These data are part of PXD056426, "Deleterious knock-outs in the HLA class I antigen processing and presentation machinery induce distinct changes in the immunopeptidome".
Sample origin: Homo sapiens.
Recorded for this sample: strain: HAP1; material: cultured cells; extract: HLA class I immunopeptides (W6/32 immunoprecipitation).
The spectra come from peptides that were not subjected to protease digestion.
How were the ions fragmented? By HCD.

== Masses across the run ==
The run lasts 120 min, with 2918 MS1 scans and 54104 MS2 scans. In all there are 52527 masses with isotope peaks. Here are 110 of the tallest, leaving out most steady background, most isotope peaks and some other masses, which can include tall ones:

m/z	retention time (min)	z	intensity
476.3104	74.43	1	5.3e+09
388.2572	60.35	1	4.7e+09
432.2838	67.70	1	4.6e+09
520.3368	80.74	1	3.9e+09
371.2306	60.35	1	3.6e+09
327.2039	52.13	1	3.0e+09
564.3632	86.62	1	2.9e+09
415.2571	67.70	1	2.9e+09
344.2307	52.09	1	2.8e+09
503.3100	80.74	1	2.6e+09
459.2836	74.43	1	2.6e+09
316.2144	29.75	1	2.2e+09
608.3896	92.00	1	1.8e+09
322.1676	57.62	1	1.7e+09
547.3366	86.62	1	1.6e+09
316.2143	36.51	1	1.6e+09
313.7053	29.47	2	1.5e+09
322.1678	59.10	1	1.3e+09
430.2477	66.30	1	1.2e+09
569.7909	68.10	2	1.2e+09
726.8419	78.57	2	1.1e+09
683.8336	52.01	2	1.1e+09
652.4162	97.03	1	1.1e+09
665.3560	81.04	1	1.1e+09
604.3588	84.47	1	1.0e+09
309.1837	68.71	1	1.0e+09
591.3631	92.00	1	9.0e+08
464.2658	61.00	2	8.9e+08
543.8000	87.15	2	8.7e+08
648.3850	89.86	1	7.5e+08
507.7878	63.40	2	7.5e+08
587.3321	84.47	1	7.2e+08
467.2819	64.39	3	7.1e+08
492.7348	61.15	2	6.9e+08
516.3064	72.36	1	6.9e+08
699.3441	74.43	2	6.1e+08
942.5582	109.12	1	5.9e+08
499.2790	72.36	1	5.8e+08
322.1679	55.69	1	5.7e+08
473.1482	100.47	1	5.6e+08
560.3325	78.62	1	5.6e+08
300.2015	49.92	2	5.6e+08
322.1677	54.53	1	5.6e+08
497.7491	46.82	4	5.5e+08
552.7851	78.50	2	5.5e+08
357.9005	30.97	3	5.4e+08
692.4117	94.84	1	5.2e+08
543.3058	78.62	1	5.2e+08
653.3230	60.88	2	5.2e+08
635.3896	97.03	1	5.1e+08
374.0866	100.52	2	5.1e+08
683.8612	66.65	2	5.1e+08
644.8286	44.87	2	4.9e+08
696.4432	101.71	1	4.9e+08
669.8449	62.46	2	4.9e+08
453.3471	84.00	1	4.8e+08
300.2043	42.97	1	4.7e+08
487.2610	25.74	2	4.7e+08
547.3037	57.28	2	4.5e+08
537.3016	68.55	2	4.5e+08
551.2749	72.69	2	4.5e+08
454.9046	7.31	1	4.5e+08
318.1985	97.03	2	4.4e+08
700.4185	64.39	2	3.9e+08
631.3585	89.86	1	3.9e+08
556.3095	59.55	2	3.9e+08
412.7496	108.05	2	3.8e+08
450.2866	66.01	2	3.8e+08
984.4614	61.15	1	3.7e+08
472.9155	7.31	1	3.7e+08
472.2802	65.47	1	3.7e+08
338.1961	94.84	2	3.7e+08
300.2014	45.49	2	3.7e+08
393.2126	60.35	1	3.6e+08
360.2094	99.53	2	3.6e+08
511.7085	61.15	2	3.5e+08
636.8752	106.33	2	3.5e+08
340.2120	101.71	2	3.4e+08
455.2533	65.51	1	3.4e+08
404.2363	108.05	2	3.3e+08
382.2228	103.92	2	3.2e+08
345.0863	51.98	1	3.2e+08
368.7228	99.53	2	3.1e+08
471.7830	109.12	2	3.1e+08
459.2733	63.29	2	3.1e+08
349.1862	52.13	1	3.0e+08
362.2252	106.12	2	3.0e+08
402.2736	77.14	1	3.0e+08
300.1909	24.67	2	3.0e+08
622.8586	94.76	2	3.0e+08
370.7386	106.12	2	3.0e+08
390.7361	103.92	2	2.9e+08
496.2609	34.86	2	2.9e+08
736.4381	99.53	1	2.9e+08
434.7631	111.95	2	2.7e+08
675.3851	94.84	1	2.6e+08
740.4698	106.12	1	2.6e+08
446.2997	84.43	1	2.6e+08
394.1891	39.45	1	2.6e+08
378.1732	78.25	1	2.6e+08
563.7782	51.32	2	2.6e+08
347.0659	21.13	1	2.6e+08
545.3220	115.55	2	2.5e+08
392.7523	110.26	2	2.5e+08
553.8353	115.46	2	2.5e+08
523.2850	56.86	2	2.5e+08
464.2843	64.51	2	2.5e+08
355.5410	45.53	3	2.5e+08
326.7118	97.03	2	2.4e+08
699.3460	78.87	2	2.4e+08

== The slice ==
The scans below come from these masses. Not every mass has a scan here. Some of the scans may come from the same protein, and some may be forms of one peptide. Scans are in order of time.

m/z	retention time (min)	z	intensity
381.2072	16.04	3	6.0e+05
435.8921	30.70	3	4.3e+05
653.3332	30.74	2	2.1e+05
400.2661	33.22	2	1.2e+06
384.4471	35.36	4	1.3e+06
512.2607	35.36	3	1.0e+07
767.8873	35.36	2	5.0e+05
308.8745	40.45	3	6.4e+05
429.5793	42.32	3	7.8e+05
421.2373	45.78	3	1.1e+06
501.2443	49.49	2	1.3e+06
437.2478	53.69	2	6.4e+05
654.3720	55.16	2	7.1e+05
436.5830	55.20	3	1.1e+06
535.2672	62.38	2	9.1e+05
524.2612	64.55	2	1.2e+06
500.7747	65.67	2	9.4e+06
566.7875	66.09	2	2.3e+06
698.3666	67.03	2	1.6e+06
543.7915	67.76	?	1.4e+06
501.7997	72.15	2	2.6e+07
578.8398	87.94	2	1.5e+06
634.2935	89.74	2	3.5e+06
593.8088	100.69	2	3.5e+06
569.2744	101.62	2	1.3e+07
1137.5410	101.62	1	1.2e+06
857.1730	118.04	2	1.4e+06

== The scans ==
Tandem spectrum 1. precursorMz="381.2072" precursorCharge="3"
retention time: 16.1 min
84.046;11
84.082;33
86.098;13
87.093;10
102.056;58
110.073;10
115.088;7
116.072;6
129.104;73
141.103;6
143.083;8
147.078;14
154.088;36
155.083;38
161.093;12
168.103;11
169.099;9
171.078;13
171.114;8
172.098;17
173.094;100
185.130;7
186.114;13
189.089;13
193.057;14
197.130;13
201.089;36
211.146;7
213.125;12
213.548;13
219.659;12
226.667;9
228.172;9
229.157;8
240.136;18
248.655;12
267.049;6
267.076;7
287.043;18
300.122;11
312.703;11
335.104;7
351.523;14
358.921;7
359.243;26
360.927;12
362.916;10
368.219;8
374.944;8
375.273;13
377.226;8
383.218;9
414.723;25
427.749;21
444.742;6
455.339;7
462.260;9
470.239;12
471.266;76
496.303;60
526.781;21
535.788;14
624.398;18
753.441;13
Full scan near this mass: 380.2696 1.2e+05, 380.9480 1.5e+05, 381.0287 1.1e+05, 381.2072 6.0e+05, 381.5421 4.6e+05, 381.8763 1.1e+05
Top candidate: AESTEKHARL
P(correct): 0.99
From: E3 ubiquitin-protein ligase HUWE1 (HUWE1, Q7Z6Z7)
Marked peaks:
Imm-E-H2O 84.05
Imm-K-NH3 84.08
Imm-L/I 86.10
Imm-E 102.06
Imm-H 110.07
int. ST-CO 161.09
int. ST-H2O 171.08
a2 173.09
int. ST 189.09
b2 201.09
y4++ 248.66
y5++ 312.70
y3 359.24
y6-H2O++ 368.22
y6++ 377.23
y7++ 427.75
y8-H2O++ 462.26
y8++ 471.27
y4 496.30
y9-H2O++ 526.78
y9++ 535.79
y5 624.40
y6 753.44

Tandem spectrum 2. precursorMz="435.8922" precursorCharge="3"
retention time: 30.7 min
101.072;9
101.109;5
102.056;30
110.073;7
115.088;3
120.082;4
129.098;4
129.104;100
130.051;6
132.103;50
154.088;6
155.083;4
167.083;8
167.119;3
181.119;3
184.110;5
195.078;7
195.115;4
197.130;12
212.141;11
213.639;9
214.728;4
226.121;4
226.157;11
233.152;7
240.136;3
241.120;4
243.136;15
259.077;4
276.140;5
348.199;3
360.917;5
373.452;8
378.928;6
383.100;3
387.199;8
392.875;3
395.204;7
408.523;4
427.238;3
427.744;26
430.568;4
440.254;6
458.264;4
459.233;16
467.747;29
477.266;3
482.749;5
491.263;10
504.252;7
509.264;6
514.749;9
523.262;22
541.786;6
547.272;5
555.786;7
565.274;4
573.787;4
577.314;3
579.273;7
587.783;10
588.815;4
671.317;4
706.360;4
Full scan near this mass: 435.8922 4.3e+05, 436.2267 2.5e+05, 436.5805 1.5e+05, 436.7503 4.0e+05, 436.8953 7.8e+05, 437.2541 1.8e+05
Top candidate: KM[+15.9949]IDERQQEL
P(correct): 0.99
From: Vinculin (VCL, P18206)
Marked peaks:
Imm-Q 101.07
a1 101.11
Imm-E 102.06
y1 132.10
b3++ 195.12
b2-CH4SO 212.14
y2-H2O 243.14
b2 276.14
b6++ 395.20
b4-CH4SO 440.25
b7++ 459.23
b4 504.25
b8-NH3++ 514.75
b8++ 523.26
b9-NH3++ 579.27
b9++ 587.78

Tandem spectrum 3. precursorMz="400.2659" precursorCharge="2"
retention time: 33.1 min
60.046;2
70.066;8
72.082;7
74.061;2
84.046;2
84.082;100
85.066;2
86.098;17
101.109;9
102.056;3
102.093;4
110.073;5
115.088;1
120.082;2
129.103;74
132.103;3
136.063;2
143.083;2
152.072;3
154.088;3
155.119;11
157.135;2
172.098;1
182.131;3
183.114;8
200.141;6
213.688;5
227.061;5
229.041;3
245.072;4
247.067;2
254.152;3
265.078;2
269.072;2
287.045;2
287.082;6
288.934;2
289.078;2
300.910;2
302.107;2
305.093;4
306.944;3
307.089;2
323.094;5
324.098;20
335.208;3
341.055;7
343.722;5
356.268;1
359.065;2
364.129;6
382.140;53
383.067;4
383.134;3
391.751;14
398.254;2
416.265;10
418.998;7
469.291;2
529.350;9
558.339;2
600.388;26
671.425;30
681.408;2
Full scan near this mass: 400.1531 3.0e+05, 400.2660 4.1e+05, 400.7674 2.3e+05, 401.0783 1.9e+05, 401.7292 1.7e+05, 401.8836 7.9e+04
Top candidate: KAALGRAL
P(correct): 0.65
Next best: KAALRQI 0.30
More than one sequence is compatible with the scan.
From: E3 ubiquitin-protein ligase HUWE1 (HUWE1, Q7Z6Z7), if the peptide is right
Marked peaks for the first candidate:
Imm-K-NH3 84.08
Imm-L/I 86.10
a1 101.11
y1 132.10
b2-H2O 182.13
b2-NH3 183.11
b2 200.14
b3-NH3 254.15
precursor-NH3++ 391.75
y4-H2O 398.25
y4 416.27
y5 529.35
y6 600.39
y7 671.43

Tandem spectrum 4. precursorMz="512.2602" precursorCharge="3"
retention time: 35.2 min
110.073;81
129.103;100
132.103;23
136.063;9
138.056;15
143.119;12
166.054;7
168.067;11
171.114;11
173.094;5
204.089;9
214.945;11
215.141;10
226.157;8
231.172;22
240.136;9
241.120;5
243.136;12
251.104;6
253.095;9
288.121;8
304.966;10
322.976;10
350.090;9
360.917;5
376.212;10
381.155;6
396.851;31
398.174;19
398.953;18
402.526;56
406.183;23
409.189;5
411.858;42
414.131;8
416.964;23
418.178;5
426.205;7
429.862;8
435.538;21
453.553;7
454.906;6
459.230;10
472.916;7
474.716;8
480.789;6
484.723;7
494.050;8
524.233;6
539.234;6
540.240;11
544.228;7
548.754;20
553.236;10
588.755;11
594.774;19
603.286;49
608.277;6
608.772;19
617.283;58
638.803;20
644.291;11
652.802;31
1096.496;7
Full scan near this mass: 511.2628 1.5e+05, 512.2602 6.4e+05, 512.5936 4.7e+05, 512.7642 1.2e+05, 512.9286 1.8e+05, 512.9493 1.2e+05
Top candidate: KELEESHDQHAVL
P(correct): 0.90
From: E3 ubiquitin-protein ligase HUWE1 (HUWE1, Q7Z6Z7)
Marked peaks:
Imm-H 110.07
y1 132.10
y2 231.17
b2-H2O 240.14
b2-NH3 241.12
int. HDQ 381.16
b8++ 484.72
b9-NH3++ 540.24
b9++ 548.75
b10-H2O++ 608.28
b10-NH3++ 608.77
b10++ 617.28
b11-NH3++ 644.29
b11++ 652.80
b9 1096.50

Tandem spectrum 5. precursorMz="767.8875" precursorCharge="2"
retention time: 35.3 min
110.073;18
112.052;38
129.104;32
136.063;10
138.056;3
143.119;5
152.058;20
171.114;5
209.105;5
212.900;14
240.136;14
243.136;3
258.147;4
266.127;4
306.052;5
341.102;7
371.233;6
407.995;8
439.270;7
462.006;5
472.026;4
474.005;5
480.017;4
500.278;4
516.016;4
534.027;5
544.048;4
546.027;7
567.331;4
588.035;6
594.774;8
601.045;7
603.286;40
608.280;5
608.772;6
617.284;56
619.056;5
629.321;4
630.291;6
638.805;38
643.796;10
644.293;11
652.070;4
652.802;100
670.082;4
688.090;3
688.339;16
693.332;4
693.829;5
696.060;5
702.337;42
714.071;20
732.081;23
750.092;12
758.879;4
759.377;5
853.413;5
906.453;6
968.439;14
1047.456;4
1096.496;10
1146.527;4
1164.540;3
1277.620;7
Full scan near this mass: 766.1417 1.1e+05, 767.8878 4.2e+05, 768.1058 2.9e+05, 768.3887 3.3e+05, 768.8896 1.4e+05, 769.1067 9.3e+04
Same neutral mass as scan 4, at another charge and at about the same time. Recurring here: scan 4's b9, b10++ and b11++.
Top candidate: KELEESHDQHAVL
P(correct): 0.99
From: E3 ubiquitin-protein ligase HUWE1 (HUWE1, Q7Z6Z7)
Marked peaks:
Imm-H 110.07
int. AV-CO 143.12
int. AV 171.11
int. HA 209.11
b2-H2O 240.14
int. EL 243.14
b2 258.15
int. QH 266.13
b3 371.23
y4 439.27
b4 500.28
y5 567.33
b10-H2O++ 608.28
b10-NH3++ 608.77
b10++ 617.28
b5 629.32
b11-H2O++ 643.80
b11-NH3++ 644.29
b11++ 652.80
b12-H2O++ 693.33
b12-NH3++ 693.83
b12++ 702.34
precursor-H2O++ 758.88
precursor-NH3++ 759.38
b7 853.41
y8 906.45
b8 968.44
b9 1096.50
y10-H2O 1146.53
y10 1164.54
y11 1277.62

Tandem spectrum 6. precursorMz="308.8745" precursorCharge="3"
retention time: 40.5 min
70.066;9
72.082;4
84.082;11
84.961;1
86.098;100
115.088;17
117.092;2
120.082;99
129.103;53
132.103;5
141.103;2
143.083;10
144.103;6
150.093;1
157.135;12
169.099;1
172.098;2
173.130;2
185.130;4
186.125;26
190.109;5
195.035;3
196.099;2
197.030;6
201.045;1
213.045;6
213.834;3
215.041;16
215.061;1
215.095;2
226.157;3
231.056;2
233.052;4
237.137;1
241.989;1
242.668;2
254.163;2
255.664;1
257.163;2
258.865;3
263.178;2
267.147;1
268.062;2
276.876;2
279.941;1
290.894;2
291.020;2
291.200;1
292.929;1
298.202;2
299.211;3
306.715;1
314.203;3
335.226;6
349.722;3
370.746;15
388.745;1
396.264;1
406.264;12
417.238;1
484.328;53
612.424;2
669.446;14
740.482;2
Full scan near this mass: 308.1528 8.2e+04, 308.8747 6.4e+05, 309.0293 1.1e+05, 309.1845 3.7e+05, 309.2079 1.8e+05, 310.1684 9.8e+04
Top candidate: LAAGKPRVL
P(correct): 0.99
From: Fanconi anemia core complex-associated protein 100 (FAAP100, Q0VG06)
Marked peaks:
Imm-P 70.07
Imm-V 72.08
Imm-K-NH3 84.08
Imm-L/I 86.10
int. AA-CO 115.09
y1 132.10
int. AA 143.08
a2 157.14
b2 185.13
int. GK 186.13
int. KP 226.16
y4++ 242.67
int. PR 254.16
int. AGK 257.16
y5-NH3++ 298.20
y5++ 306.72
y6++ 335.23
y7++ 370.75
b8-NH3++ 388.75
y8++ 406.26
y4 484.33
y5 612.42
y6 669.45
y7 740.48

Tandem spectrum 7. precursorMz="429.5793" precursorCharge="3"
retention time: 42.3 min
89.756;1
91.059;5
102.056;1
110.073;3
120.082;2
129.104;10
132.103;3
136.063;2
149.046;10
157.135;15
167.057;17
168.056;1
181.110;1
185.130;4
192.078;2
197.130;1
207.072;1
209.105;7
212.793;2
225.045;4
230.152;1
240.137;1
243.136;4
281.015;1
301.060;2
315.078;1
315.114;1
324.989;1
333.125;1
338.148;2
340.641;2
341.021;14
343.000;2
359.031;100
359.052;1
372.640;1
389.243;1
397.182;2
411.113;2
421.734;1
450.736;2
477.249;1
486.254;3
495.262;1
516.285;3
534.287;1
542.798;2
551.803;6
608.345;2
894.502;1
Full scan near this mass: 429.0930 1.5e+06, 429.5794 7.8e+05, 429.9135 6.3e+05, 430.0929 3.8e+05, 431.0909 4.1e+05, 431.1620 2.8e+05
Top candidate: ALAHEKFTKEL
P(correct): 0.99
From: C-Maf-inducing protein (CMIP, Q8IY22)
Marked peaks:
Imm-E 102.06
Imm-H 110.07
Imm-F 120.08
y1 132.10
a2 157.14
b2 185.13
y2-H2O 243.14
y3 389.24
y8++ 516.29
y9-H2O++ 542.80
y9++ 551.80
y10++ 608.35
y7 894.50

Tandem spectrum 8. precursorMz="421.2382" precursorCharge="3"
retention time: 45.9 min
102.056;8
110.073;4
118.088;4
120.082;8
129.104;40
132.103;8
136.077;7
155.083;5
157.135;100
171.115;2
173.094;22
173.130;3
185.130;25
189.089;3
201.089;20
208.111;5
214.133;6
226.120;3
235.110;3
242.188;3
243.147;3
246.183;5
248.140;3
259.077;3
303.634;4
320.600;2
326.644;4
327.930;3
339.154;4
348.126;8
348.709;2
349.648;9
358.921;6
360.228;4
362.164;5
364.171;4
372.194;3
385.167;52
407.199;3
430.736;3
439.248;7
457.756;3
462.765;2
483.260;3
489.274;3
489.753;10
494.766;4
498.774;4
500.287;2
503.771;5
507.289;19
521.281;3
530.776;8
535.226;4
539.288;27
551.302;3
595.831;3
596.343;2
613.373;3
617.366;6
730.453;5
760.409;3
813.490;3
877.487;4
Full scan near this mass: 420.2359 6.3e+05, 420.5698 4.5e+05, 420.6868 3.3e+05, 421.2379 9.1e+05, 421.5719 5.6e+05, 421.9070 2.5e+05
Top candidate: ALAEM[+15.9949]LKENKV
P(correct): 0.99
From: Tropomodulin-1 (TMOD1, P28289)
Marked peaks:
Imm-E 102.06
y1 118.09
a2 157.14
b2 185.13
y2 246.18
int. AEM[+15.9949] 348.13
y3 360.23
int. KEN 372.19
y7-NH3++ 430.74
y7++ 439.25
y4 489.27
y8-H2O++ 494.77
int. KENK 500.29
y8++ 503.77
y9-CH4SO++ 507.29
y9-NH3++ 530.78
y9++ 539.29
y10++ 595.83
y10++ isotope 596.34
y5 617.37
y6 730.45
y7-CH4SO 813.49
y7 877.49

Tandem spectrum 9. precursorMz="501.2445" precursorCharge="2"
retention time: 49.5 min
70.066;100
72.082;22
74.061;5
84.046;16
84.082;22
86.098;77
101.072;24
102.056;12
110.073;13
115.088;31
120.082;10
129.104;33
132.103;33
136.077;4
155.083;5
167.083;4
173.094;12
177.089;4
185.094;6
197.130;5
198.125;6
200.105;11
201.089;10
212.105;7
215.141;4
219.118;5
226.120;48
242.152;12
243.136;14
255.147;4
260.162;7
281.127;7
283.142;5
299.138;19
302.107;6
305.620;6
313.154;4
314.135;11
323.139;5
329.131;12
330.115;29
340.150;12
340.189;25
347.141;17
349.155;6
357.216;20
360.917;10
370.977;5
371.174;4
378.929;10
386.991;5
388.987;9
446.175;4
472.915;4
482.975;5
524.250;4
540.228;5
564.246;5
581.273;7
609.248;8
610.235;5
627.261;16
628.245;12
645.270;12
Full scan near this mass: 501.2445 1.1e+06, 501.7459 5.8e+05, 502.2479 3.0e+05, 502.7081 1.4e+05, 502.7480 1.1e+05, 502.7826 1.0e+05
Top candidate: QAM[+15.9949]PNSPQL
P(correct): 0.99
From: Zinc finger protein 609 (ZNF609, O15014)
Marked peaks:
Imm-P 70.07
Imm-Q-NH3 84.05
Imm-L/I 86.10
a1 101.07
y1 132.10
int. SP-H2O 167.08
int. SP 185.09
int. PQ-CO 198.13
b2 200.11
int. PN 212.11
int. PQ 226.12
y2-H2O 242.15
y2-NH3 243.14
y2 260.16
int. PNS-H2O 281.13
b3-CH4SO 283.14
int. PNS 299.14
int. SPQ 313.15
b3-H2O 329.13
b3-NH3 330.12
y3-NH3 340.19
b3 347.14
y3 357.22
int. M[+15.9949]PNS 446.18
int. PNSPQ 524.25
b5-H2O 540.23
b6-CH4SO 581.27
b6-H2O 627.26
b6-NH3 628.25
b6 645.27

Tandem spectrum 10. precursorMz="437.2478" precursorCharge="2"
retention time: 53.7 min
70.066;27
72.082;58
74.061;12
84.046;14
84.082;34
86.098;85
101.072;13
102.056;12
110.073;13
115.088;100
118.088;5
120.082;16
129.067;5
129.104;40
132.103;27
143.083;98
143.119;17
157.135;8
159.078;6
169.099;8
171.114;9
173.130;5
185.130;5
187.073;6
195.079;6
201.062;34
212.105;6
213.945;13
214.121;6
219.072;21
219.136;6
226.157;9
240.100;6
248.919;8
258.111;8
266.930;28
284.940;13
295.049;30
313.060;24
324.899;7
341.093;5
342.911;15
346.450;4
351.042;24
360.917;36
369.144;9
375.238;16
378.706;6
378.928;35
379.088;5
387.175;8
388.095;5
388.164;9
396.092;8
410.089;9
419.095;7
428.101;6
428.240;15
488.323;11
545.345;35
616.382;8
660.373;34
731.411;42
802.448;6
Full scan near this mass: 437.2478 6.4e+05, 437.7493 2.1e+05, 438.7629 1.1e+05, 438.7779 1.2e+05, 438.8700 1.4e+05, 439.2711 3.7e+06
Top candidate: AAADGRLSL
P(correct): 0.90
Next best: AAADSAVRL 0.05
More than one sequence is compatible with the scan.
From: Ras-associating and dilute domain-containing protein (RADIL, Q96JH8)
Marked peaks for the first candidate:
Imm-L/I 86.10
a2 115.09
y1 132.10
b2 143.08
b3 214.12
y2 219.14
int. AAD 258.11
precursor-H2O++ 428.24
y4 488.32
y5 545.35
y6 660.37
y7 731.41
y8 802.45

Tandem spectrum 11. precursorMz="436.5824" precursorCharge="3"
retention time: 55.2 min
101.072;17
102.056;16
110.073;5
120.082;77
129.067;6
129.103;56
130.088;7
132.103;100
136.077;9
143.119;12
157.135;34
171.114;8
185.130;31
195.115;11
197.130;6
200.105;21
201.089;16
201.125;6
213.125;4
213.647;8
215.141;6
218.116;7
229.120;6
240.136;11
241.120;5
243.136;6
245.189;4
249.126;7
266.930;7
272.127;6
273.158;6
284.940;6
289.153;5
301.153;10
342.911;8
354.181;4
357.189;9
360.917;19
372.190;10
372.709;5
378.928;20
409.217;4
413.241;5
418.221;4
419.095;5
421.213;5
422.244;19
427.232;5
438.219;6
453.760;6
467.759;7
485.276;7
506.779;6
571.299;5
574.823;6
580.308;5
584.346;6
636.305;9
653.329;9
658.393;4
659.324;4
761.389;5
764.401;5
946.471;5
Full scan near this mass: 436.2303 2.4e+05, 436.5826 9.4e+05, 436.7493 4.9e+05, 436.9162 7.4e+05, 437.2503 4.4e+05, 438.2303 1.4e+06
Top candidate: KEYSQKAVEIL
P(correct): 0.99
From: E3 ubiquitin-protein ligase UBR4 (UBR4, Q5T4S7)
Marked peaks:
Imm-Q 101.07
Imm-E 102.06
y1 132.10
Imm-Y 136.08
b2-H2O 240.14
b2-NH3 241.12
y2 245.19
b7-H2O++ 409.22
int. AVEI 413.24
b7++ 418.22
b3 421.21
b8++ 467.76
b10-NH3++ 580.31
b5 636.31
b6 764.40

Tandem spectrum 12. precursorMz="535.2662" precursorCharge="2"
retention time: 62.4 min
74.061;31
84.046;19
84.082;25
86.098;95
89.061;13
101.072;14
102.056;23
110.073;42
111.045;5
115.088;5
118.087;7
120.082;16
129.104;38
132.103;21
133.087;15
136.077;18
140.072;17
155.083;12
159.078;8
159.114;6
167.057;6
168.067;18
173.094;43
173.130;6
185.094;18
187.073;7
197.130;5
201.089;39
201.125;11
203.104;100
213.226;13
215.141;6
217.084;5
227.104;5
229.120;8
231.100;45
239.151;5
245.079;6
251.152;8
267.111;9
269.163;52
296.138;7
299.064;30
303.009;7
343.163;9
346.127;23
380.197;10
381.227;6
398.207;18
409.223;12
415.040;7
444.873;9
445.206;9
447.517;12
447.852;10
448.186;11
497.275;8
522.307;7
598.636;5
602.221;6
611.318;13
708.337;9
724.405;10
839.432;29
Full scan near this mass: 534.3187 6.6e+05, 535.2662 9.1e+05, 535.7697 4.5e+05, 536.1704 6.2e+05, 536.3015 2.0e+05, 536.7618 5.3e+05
Top candidate: TEDLNVEHL
P(correct): 0.99
From: E3 ubiquitin-protein ligase UBR4 (UBR4, Q5T4S7)
Marked peaks:
a1 74.06
Imm-E-H2O 84.05
Imm-L/I 86.10
Imm-E 102.06
Imm-H 110.07
y1 132.10
int. DL-CO 201.13
a2 203.10
int. ED-CO 217.08
int. DL 229.12
b2 231.10
int. ED 245.08
y2-H2O 251.15
int. EH 267.11
y2 269.16
int. DLN 343.16
b3 346.13
y3-H2O 380.20
y3 398.21
y4 497.28
y5 611.32
y6 724.41
y7 839.43

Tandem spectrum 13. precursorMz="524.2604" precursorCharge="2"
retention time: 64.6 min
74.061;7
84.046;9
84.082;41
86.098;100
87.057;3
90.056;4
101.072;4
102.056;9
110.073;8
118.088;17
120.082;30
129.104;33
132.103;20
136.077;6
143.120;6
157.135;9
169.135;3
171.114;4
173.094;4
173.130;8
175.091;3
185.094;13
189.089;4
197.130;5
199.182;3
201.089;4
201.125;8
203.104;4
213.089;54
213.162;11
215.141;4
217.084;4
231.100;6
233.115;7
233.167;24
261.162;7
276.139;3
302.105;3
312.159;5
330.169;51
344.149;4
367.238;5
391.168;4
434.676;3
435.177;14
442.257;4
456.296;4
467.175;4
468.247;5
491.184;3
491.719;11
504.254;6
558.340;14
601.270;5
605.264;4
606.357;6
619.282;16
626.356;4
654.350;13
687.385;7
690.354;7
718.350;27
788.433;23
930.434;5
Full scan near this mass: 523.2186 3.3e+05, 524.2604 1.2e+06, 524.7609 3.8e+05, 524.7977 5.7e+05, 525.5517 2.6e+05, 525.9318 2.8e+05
Top candidate: KM[+15.9949]DIDVPDV
P(correct): 0.99
From: Neuroblast differentiation-associated protein AHNAK (AHNAK, Q09666)
Marked peaks:
Imm-K-NH3 84.08
Imm-L/I 86.10
y1 118.09
y2 233.12
b2 276.14
y3-H2O 312.16
y3 330.17
int. DID 344.15
b3 391.17
int. M[+15.9949]DID 491.18
b4 504.25
b5-H2O 601.27
b5 619.28
b6-CH4SO 654.35
a6 690.35
b6 718.35
b8 930.43

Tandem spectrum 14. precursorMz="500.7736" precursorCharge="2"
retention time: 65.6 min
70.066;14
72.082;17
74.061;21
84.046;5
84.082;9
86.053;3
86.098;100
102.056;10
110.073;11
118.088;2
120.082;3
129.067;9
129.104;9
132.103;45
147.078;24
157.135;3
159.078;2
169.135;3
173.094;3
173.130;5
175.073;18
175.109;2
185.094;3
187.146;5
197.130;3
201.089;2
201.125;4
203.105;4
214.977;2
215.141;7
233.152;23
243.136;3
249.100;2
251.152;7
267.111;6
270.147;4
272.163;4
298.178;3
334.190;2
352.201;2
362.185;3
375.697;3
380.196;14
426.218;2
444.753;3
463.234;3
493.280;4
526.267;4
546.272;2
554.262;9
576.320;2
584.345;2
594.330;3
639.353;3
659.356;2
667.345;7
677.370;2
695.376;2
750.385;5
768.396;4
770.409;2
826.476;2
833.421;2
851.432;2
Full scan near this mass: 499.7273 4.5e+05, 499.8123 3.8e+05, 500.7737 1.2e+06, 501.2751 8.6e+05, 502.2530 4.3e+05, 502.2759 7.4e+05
Top candidate: SSIEHLTTL
P(correct): 0.99
From: E3 ubiquitin-protein ligase HUWE1 (HUWE1, Q7Z6Z7)
Marked peaks:
Imm-T 74.06
Imm-E-H2O 84.05
Imm-L/I 86.10
Imm-E 102.06
Imm-H 110.07
y1 132.10
a2 147.08
int. SI-CO 173.13
b2 175.07
int. TT-CO 175.11
int. TT-H2O 185.09
int. SI 201.13
int. TT 203.11
y2-H2O 215.14
y2 233.15
int. IE 243.14
int. EH-H2O 249.10
int. HL 251.15
int. EH 267.11
b3-H2O 270.15
int. HLT-H2O 334.19
int. HLT 352.20
int. IEH-H2O 362.19
b7-H2O++ 375.70
int. IEH 380.20
b8-H2O++ 426.22
int. IEHL 493.28
a5 526.27
b5 554.26
y5 584.35
a6 639.35
b6 667.35
y6-H2O 695.38
b7-H2O 750.39
b7 768.40
y7 826.48
b8-H2O 851.43

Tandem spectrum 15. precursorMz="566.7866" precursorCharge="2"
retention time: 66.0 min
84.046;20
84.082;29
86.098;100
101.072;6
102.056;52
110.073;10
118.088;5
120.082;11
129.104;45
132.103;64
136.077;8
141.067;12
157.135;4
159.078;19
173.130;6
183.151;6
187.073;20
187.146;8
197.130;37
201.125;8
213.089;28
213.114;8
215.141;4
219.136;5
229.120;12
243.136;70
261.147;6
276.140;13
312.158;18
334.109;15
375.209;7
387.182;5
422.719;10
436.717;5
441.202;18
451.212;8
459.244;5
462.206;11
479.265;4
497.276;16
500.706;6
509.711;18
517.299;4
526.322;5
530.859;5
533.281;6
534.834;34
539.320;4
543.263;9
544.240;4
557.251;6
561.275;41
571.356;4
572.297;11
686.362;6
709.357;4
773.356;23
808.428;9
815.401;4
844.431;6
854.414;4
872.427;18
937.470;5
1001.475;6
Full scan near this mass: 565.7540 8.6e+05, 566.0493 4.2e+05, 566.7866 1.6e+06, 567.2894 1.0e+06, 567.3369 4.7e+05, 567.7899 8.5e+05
Top candidate: GEM[+15.9949]KVPDVEI
P(correct): 0.99
From: Neuroblast differentiation-associated protein AHNAK (AHNAK, Q09666)
Marked peaks:
Imm-E-H2O 84.05
Imm-K-NH3 84.08
Imm-L/I 86.10
Imm-E 102.06
y1 132.10
a2 159.08
b2 187.07
int. VP 197.13
int. VE-CO 201.13
int. PD 213.09
int. VE 229.12
y2-H2O 243.14
y2 261.15
int. M[+15.9949]K 276.14
int. VPD 312.16
b3 334.11
int. M[+15.9949]KV 375.21
b7++ 387.18
b8++ 436.72
int. PDVE 441.20
b4 462.21
b5-CH4SO 497.28
a5 533.28
b5-H2O 543.26
b5 561.28
y5 572.30
b7-CH4SO 709.36
b7 773.36
b8-CH4SO 808.43
a8 844.43
b8-H2O 854.41
b8 872.43
b9-CH4SO 937.47
b9 1001.48

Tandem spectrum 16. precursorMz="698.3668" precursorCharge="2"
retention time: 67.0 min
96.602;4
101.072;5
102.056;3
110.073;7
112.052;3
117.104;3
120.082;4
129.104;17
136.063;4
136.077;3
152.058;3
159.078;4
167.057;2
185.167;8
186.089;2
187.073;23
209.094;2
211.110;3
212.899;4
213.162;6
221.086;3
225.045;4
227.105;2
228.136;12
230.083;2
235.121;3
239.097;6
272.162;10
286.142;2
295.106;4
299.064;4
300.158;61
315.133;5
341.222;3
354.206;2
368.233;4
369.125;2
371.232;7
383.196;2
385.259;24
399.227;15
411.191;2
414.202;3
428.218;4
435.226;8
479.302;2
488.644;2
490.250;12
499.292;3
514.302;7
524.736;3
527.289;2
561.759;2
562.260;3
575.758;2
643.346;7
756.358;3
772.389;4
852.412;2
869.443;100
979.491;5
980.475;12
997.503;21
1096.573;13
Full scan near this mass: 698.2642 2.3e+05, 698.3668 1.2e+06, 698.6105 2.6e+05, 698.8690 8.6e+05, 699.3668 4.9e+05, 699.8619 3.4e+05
Top candidate: GEIVQPEEEPRL
P(correct): 0.99
From: Splicing factor, arginine/serine-rich 19 (SCAF1, Q9H7N4)
Marked peaks:
Imm-Q 101.07
Imm-E 102.06
a2 159.08
int. IV-CO 185.17
b2 187.07
int. PE-H2O 209.09
int. IV 213.16
int. PE 227.11
int. VQ 228.14
a3 272.16
b3 300.16
int. IVQ 341.22
y3-NH3 368.23
a4 371.23
y3 385.26
b4 399.23
y7++ 435.23
y8-H2O++ 490.25
a5 499.29
y4 514.30
b5 527.29
y5 643.35
y6 772.39
y7-NH3 852.41
y7 869.44
y8-H2O 979.49
y8-NH3 980.48
y8 997.50
y9 1096.57

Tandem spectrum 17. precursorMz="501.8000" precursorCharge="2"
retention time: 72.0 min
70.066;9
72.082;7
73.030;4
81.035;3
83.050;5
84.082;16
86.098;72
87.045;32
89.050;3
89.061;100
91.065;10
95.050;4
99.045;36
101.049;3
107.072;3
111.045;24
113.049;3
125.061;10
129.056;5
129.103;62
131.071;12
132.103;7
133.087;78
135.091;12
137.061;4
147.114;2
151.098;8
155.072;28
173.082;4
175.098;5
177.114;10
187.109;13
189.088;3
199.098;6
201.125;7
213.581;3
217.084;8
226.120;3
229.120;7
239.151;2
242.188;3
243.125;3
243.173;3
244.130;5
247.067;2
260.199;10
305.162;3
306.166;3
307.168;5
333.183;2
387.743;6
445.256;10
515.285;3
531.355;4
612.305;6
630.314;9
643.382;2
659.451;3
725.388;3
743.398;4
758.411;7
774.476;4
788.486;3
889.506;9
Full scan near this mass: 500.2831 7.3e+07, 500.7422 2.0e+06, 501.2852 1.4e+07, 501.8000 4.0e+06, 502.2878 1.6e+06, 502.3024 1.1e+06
Top candidate: IDDKGTIKL
P(correct): 0.99
From: Cyclin-dependent kinase 1 (CDK1, P06493)
Marked peaks:
Imm-K-NH3 84.08
Imm-L/I 86.10
y1 132.10
a2 201.13
b2 229.12
y2-H2O 242.19
y2-NH3 243.17
y2 260.20
y7++ 387.74
y8++ 445.26
y5 531.36
b6-H2O 612.31
b6 630.31
y6 659.45
b7-H2O 725.39
b7 743.40
y7 774.48
y8 889.51

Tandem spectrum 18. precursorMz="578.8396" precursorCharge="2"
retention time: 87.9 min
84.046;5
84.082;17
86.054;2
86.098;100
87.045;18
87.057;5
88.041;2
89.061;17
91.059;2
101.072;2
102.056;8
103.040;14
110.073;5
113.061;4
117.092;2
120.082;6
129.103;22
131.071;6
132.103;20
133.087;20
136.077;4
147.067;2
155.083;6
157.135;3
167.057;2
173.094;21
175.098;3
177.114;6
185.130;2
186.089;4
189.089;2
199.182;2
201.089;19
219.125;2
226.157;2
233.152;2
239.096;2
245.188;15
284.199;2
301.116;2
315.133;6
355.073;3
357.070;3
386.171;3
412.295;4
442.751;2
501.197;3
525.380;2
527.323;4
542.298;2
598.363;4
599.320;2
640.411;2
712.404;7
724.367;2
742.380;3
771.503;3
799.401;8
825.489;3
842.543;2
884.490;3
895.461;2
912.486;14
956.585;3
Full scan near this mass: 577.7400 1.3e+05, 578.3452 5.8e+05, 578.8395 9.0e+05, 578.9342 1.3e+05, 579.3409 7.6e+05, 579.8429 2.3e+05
Top candidate: AENADKLGIIL
P(correct): 0.99
From: Ornithine aminotransferase, mitochondrial (OAT, P04181)
Marked peaks:
Imm-E-H2O 84.05
Imm-K-NH3 84.08
Imm-L/I 86.10
Imm-N 87.06
Imm-D 88.04
Imm-E 102.06
y1 132.10
a2 173.09
int. NA 186.09
b2 201.09
y2 245.19
int. LGI 284.20
int. NAD 301.12
b3 315.13
b4 386.17
int. KLGI 412.30
b5 501.20
b7-H2O 724.37
b7 742.38
y7 771.50
b8 799.40
y8 842.54
a9 884.49
b9-NH3 895.46
b9 912.49
y9 956.59

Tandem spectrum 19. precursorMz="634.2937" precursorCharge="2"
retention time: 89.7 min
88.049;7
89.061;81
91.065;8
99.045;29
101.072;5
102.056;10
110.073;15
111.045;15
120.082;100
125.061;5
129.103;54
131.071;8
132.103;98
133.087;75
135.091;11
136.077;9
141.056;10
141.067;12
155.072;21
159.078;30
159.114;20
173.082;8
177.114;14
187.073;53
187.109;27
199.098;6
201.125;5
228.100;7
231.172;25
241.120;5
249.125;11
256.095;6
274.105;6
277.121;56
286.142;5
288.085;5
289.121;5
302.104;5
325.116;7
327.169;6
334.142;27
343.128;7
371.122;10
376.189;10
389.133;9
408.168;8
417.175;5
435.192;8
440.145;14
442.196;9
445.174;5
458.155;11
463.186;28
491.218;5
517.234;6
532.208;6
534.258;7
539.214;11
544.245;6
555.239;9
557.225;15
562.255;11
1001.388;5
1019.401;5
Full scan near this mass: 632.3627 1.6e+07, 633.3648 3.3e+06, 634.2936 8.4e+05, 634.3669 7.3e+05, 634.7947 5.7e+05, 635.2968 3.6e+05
Top candidate: GEFEVDDGTSVL
P(correct): 0.99
From: DNA replication complex GINS protein PSF1 (GINS1, Q14691)
Marked peaks:
Imm-E 102.06
Imm-F 120.08
y1 132.10
a2 159.08
b2 187.07
y2 231.17
int. DGT-H2O 256.10
int. DGT 274.11
int. DDG 288.09
b3 334.14
int. FEV 376.19
int. DDGT 389.13
a4 435.19
b4-H2O 445.17
b4 463.19
int. FEVD 491.22
a5 534.26
b5-H2O 544.25
b5 562.26
b10-H2O 1019.40

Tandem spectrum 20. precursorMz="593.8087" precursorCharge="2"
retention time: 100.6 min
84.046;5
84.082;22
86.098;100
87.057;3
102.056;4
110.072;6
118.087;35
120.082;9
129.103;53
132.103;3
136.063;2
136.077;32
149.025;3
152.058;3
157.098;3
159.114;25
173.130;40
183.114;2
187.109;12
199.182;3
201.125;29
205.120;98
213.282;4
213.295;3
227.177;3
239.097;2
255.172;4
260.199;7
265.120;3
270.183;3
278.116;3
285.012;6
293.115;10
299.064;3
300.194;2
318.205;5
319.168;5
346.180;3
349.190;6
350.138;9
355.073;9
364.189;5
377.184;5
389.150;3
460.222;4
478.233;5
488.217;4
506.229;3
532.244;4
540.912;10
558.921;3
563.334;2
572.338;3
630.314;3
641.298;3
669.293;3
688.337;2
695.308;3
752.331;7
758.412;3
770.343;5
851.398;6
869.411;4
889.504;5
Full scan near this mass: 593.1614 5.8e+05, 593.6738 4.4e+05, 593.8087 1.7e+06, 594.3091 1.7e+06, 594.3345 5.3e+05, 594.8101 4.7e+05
Top candidate: SLYEGYGVISV
P(correct): 0.99
From: Cadherin-23 (CDH23, Q9H251)
Marked peaks:
Imm-E-H2O 84.05
Imm-L/I 86.10
Imm-E 102.06
y1 118.09
int. GV-CO 129.10
Imm-Y 136.08
int. GV 157.10
a2 173.13
b2-H2O 183.11
y2-H2O 187.11
b2 201.13
y2 205.12
int. YE-CO 265.12
int. GVI 270.18
int. GYG 278.12
int. YE 293.12
y3-H2O 300.19
y3 318.21
b3-H2O 346.18
int. YEG 350.14
b3 364.19
int. GYGV 377.18
b5-H2O 532.24
b6-H2O 695.31
b7-H2O 752.33
b7 770.34
b8-H2O 851.40
b8 869.41

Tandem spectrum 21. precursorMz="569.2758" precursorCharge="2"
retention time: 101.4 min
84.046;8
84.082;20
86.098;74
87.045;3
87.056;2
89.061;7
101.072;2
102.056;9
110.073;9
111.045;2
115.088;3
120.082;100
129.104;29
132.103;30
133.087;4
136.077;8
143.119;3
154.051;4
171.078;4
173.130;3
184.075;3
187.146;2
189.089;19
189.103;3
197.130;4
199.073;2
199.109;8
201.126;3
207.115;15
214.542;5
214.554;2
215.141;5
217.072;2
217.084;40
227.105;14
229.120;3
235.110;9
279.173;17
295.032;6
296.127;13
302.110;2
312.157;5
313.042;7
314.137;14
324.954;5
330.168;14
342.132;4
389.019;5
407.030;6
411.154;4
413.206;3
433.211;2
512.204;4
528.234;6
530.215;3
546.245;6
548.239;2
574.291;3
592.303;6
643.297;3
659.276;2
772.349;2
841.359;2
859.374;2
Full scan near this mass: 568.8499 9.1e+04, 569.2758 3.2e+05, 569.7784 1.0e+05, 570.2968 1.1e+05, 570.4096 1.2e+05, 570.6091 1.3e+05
Top candidate: SEITDPESFL
P(correct): 0.99
From: E3 ubiquitin-protein ligase UBR4 (UBR4, Q5T4S7)
Marked peaks:
Imm-E-H2O 84.05
Imm-L/I 86.10
Imm-E 102.06
Imm-F 120.08
y1 132.10
int. IT-CO 187.15
a2 189.09
int. IT-H2O 197.13
b2-H2O 199.07
int. PE-CO 199.11
int. SF-CO 207.12
int. IT 215.14
b2 217.08
int. PE 227.11
int. SF 235.11
y2 279.17
int. TDP-H2O 296.13
b3-H2O 312.16
int. TDP 314.14
b3 330.17
int. DPE 342.13
b4-H2O 413.21
b5-H2O 528.23
b5 546.25
y5-H2O 574.29
y5 592.30
b6 643.30
b7 772.35
b8-H2O 841.36
b8 859.37

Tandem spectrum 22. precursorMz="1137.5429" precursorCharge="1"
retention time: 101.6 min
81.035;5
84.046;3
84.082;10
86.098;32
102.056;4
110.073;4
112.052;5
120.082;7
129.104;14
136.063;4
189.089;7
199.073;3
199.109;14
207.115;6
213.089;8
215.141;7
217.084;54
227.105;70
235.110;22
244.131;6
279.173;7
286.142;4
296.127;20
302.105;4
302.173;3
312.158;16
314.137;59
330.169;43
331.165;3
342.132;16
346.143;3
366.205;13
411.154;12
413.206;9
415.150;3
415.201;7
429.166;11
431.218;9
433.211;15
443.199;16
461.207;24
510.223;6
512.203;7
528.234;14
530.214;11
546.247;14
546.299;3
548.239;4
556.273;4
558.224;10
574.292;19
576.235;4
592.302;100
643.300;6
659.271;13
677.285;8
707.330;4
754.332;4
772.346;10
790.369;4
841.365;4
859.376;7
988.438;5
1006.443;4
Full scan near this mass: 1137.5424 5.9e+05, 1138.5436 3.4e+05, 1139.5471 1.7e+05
Same neutral mass as scan 21, at another charge and at about the same time. The peaks in common include that scan's b2, b3, b5, b6, b7, b8, y2 and y5.
Top candidate: SEITDPESFL
P(correct): 0.99
From: E3 ubiquitin-protein ligase UBR4 (UBR4, Q5T4S7)
Marked peaks:
Imm-E-H2O 84.05
Imm-L/I 86.10
Imm-E 102.06
Imm-F 120.08
a2 189.09
int. PE-CO 199.11
int. SF-CO 207.12
int. DP 213.09
int. IT 215.14
b2 217.08
int. PE 227.11
int. SF 235.11
y2 279.17
int. TDP-H2O 296.13
a3 302.17
int. TDP 314.14
b3 330.17
int. DPE 342.13
y3 366.21
int. DPES 429.17
b4 431.22
int. PESF 461.21
b5-H2O 528.23
b5 546.25
y5-H2O 574.29
y5 592.30
b6 643.30
y6 707.33
b7-H2O 754.33
b7 772.35
y7-H2O 790.37
b8-H2O 841.37
b8 859.38
b9-H2O 988.44
b9 1006.44

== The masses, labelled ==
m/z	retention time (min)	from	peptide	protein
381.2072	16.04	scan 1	AESTEKHARL	HUWE1
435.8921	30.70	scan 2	KM[+15.9949]IDERQQEL	VCL
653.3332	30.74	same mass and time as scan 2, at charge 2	KM[+15.9949]IDERQQEL	VCL
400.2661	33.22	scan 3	KAALGRAL (uncertain)	HUWE1, if the peptide is right
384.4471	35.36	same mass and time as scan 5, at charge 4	KELEESHDQHAVL	HUWE1
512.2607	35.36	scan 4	KELEESHDQHAVL	HUWE1
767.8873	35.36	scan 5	KELEESHDQHAVL	HUWE1
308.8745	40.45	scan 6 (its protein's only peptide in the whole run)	LAAGKPRVL	FAAP100 (rests on one peptide)
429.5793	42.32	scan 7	ALAHEKFTKEL	CMIP
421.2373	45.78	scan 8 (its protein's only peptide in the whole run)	ALAEM[+15.9949]LKENKV	TMOD1 (rests on one peptide)
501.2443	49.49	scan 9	QAM[+15.9949]PNSPQL	ZNF609
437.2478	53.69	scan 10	AAADGRLSL	RADIL
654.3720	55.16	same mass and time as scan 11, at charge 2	KEYSQKAVEIL	UBR4
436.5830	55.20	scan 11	KEYSQKAVEIL	UBR4
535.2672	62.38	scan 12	TEDLNVEHL	UBR4
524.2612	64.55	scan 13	KM[+15.9949]DIDVPDV	AHNAK
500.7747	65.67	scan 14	SSIEHLTTL	HUWE1
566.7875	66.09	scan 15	GEM[+15.9949]KVPDVEI	AHNAK
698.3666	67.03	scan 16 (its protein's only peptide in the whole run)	GEIVQPEEEPRL	SCAF1 (rests on one peptide)
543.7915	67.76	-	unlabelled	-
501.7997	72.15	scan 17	IDDKGTIKL	CDK1
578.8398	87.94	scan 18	AENADKLGIIL	OAT
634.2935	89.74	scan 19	GEFEVDDGTSVL	GINS1
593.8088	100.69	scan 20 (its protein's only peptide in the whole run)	SLYEGYGVISV	CDH23 (rests on one peptide)
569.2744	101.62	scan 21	SEITDPESFL	UBR4
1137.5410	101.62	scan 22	SEITDPESFL	UBR4
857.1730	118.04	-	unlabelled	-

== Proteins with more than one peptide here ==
- Scans 1, 4, 5 and 14: 3 peptides of E3 ubiquitin-protein ligase HUWE1 (HUWE1, Q7Z6Z7). These scans cover residues 114-122, 2167-2176 and 3865-3877 of its 4374 residues. Scan 3 may belong here too.
- Scans 11, 12, 21 and 22: 3 peptides of E3 ubiquitin-protein ligase UBR4 (UBR4, Q5T4S7). These scans cover residues 803-811, 3487-3497 and 5166-5175 of its 5183 residues.
- Scans 13 and 15: 2 peptides of Neuroblast differentiation-associated protein AHNAK (AHNAK, Q09666). These scans cover residues 858-866 and 1222-1231 of its 5890 residues.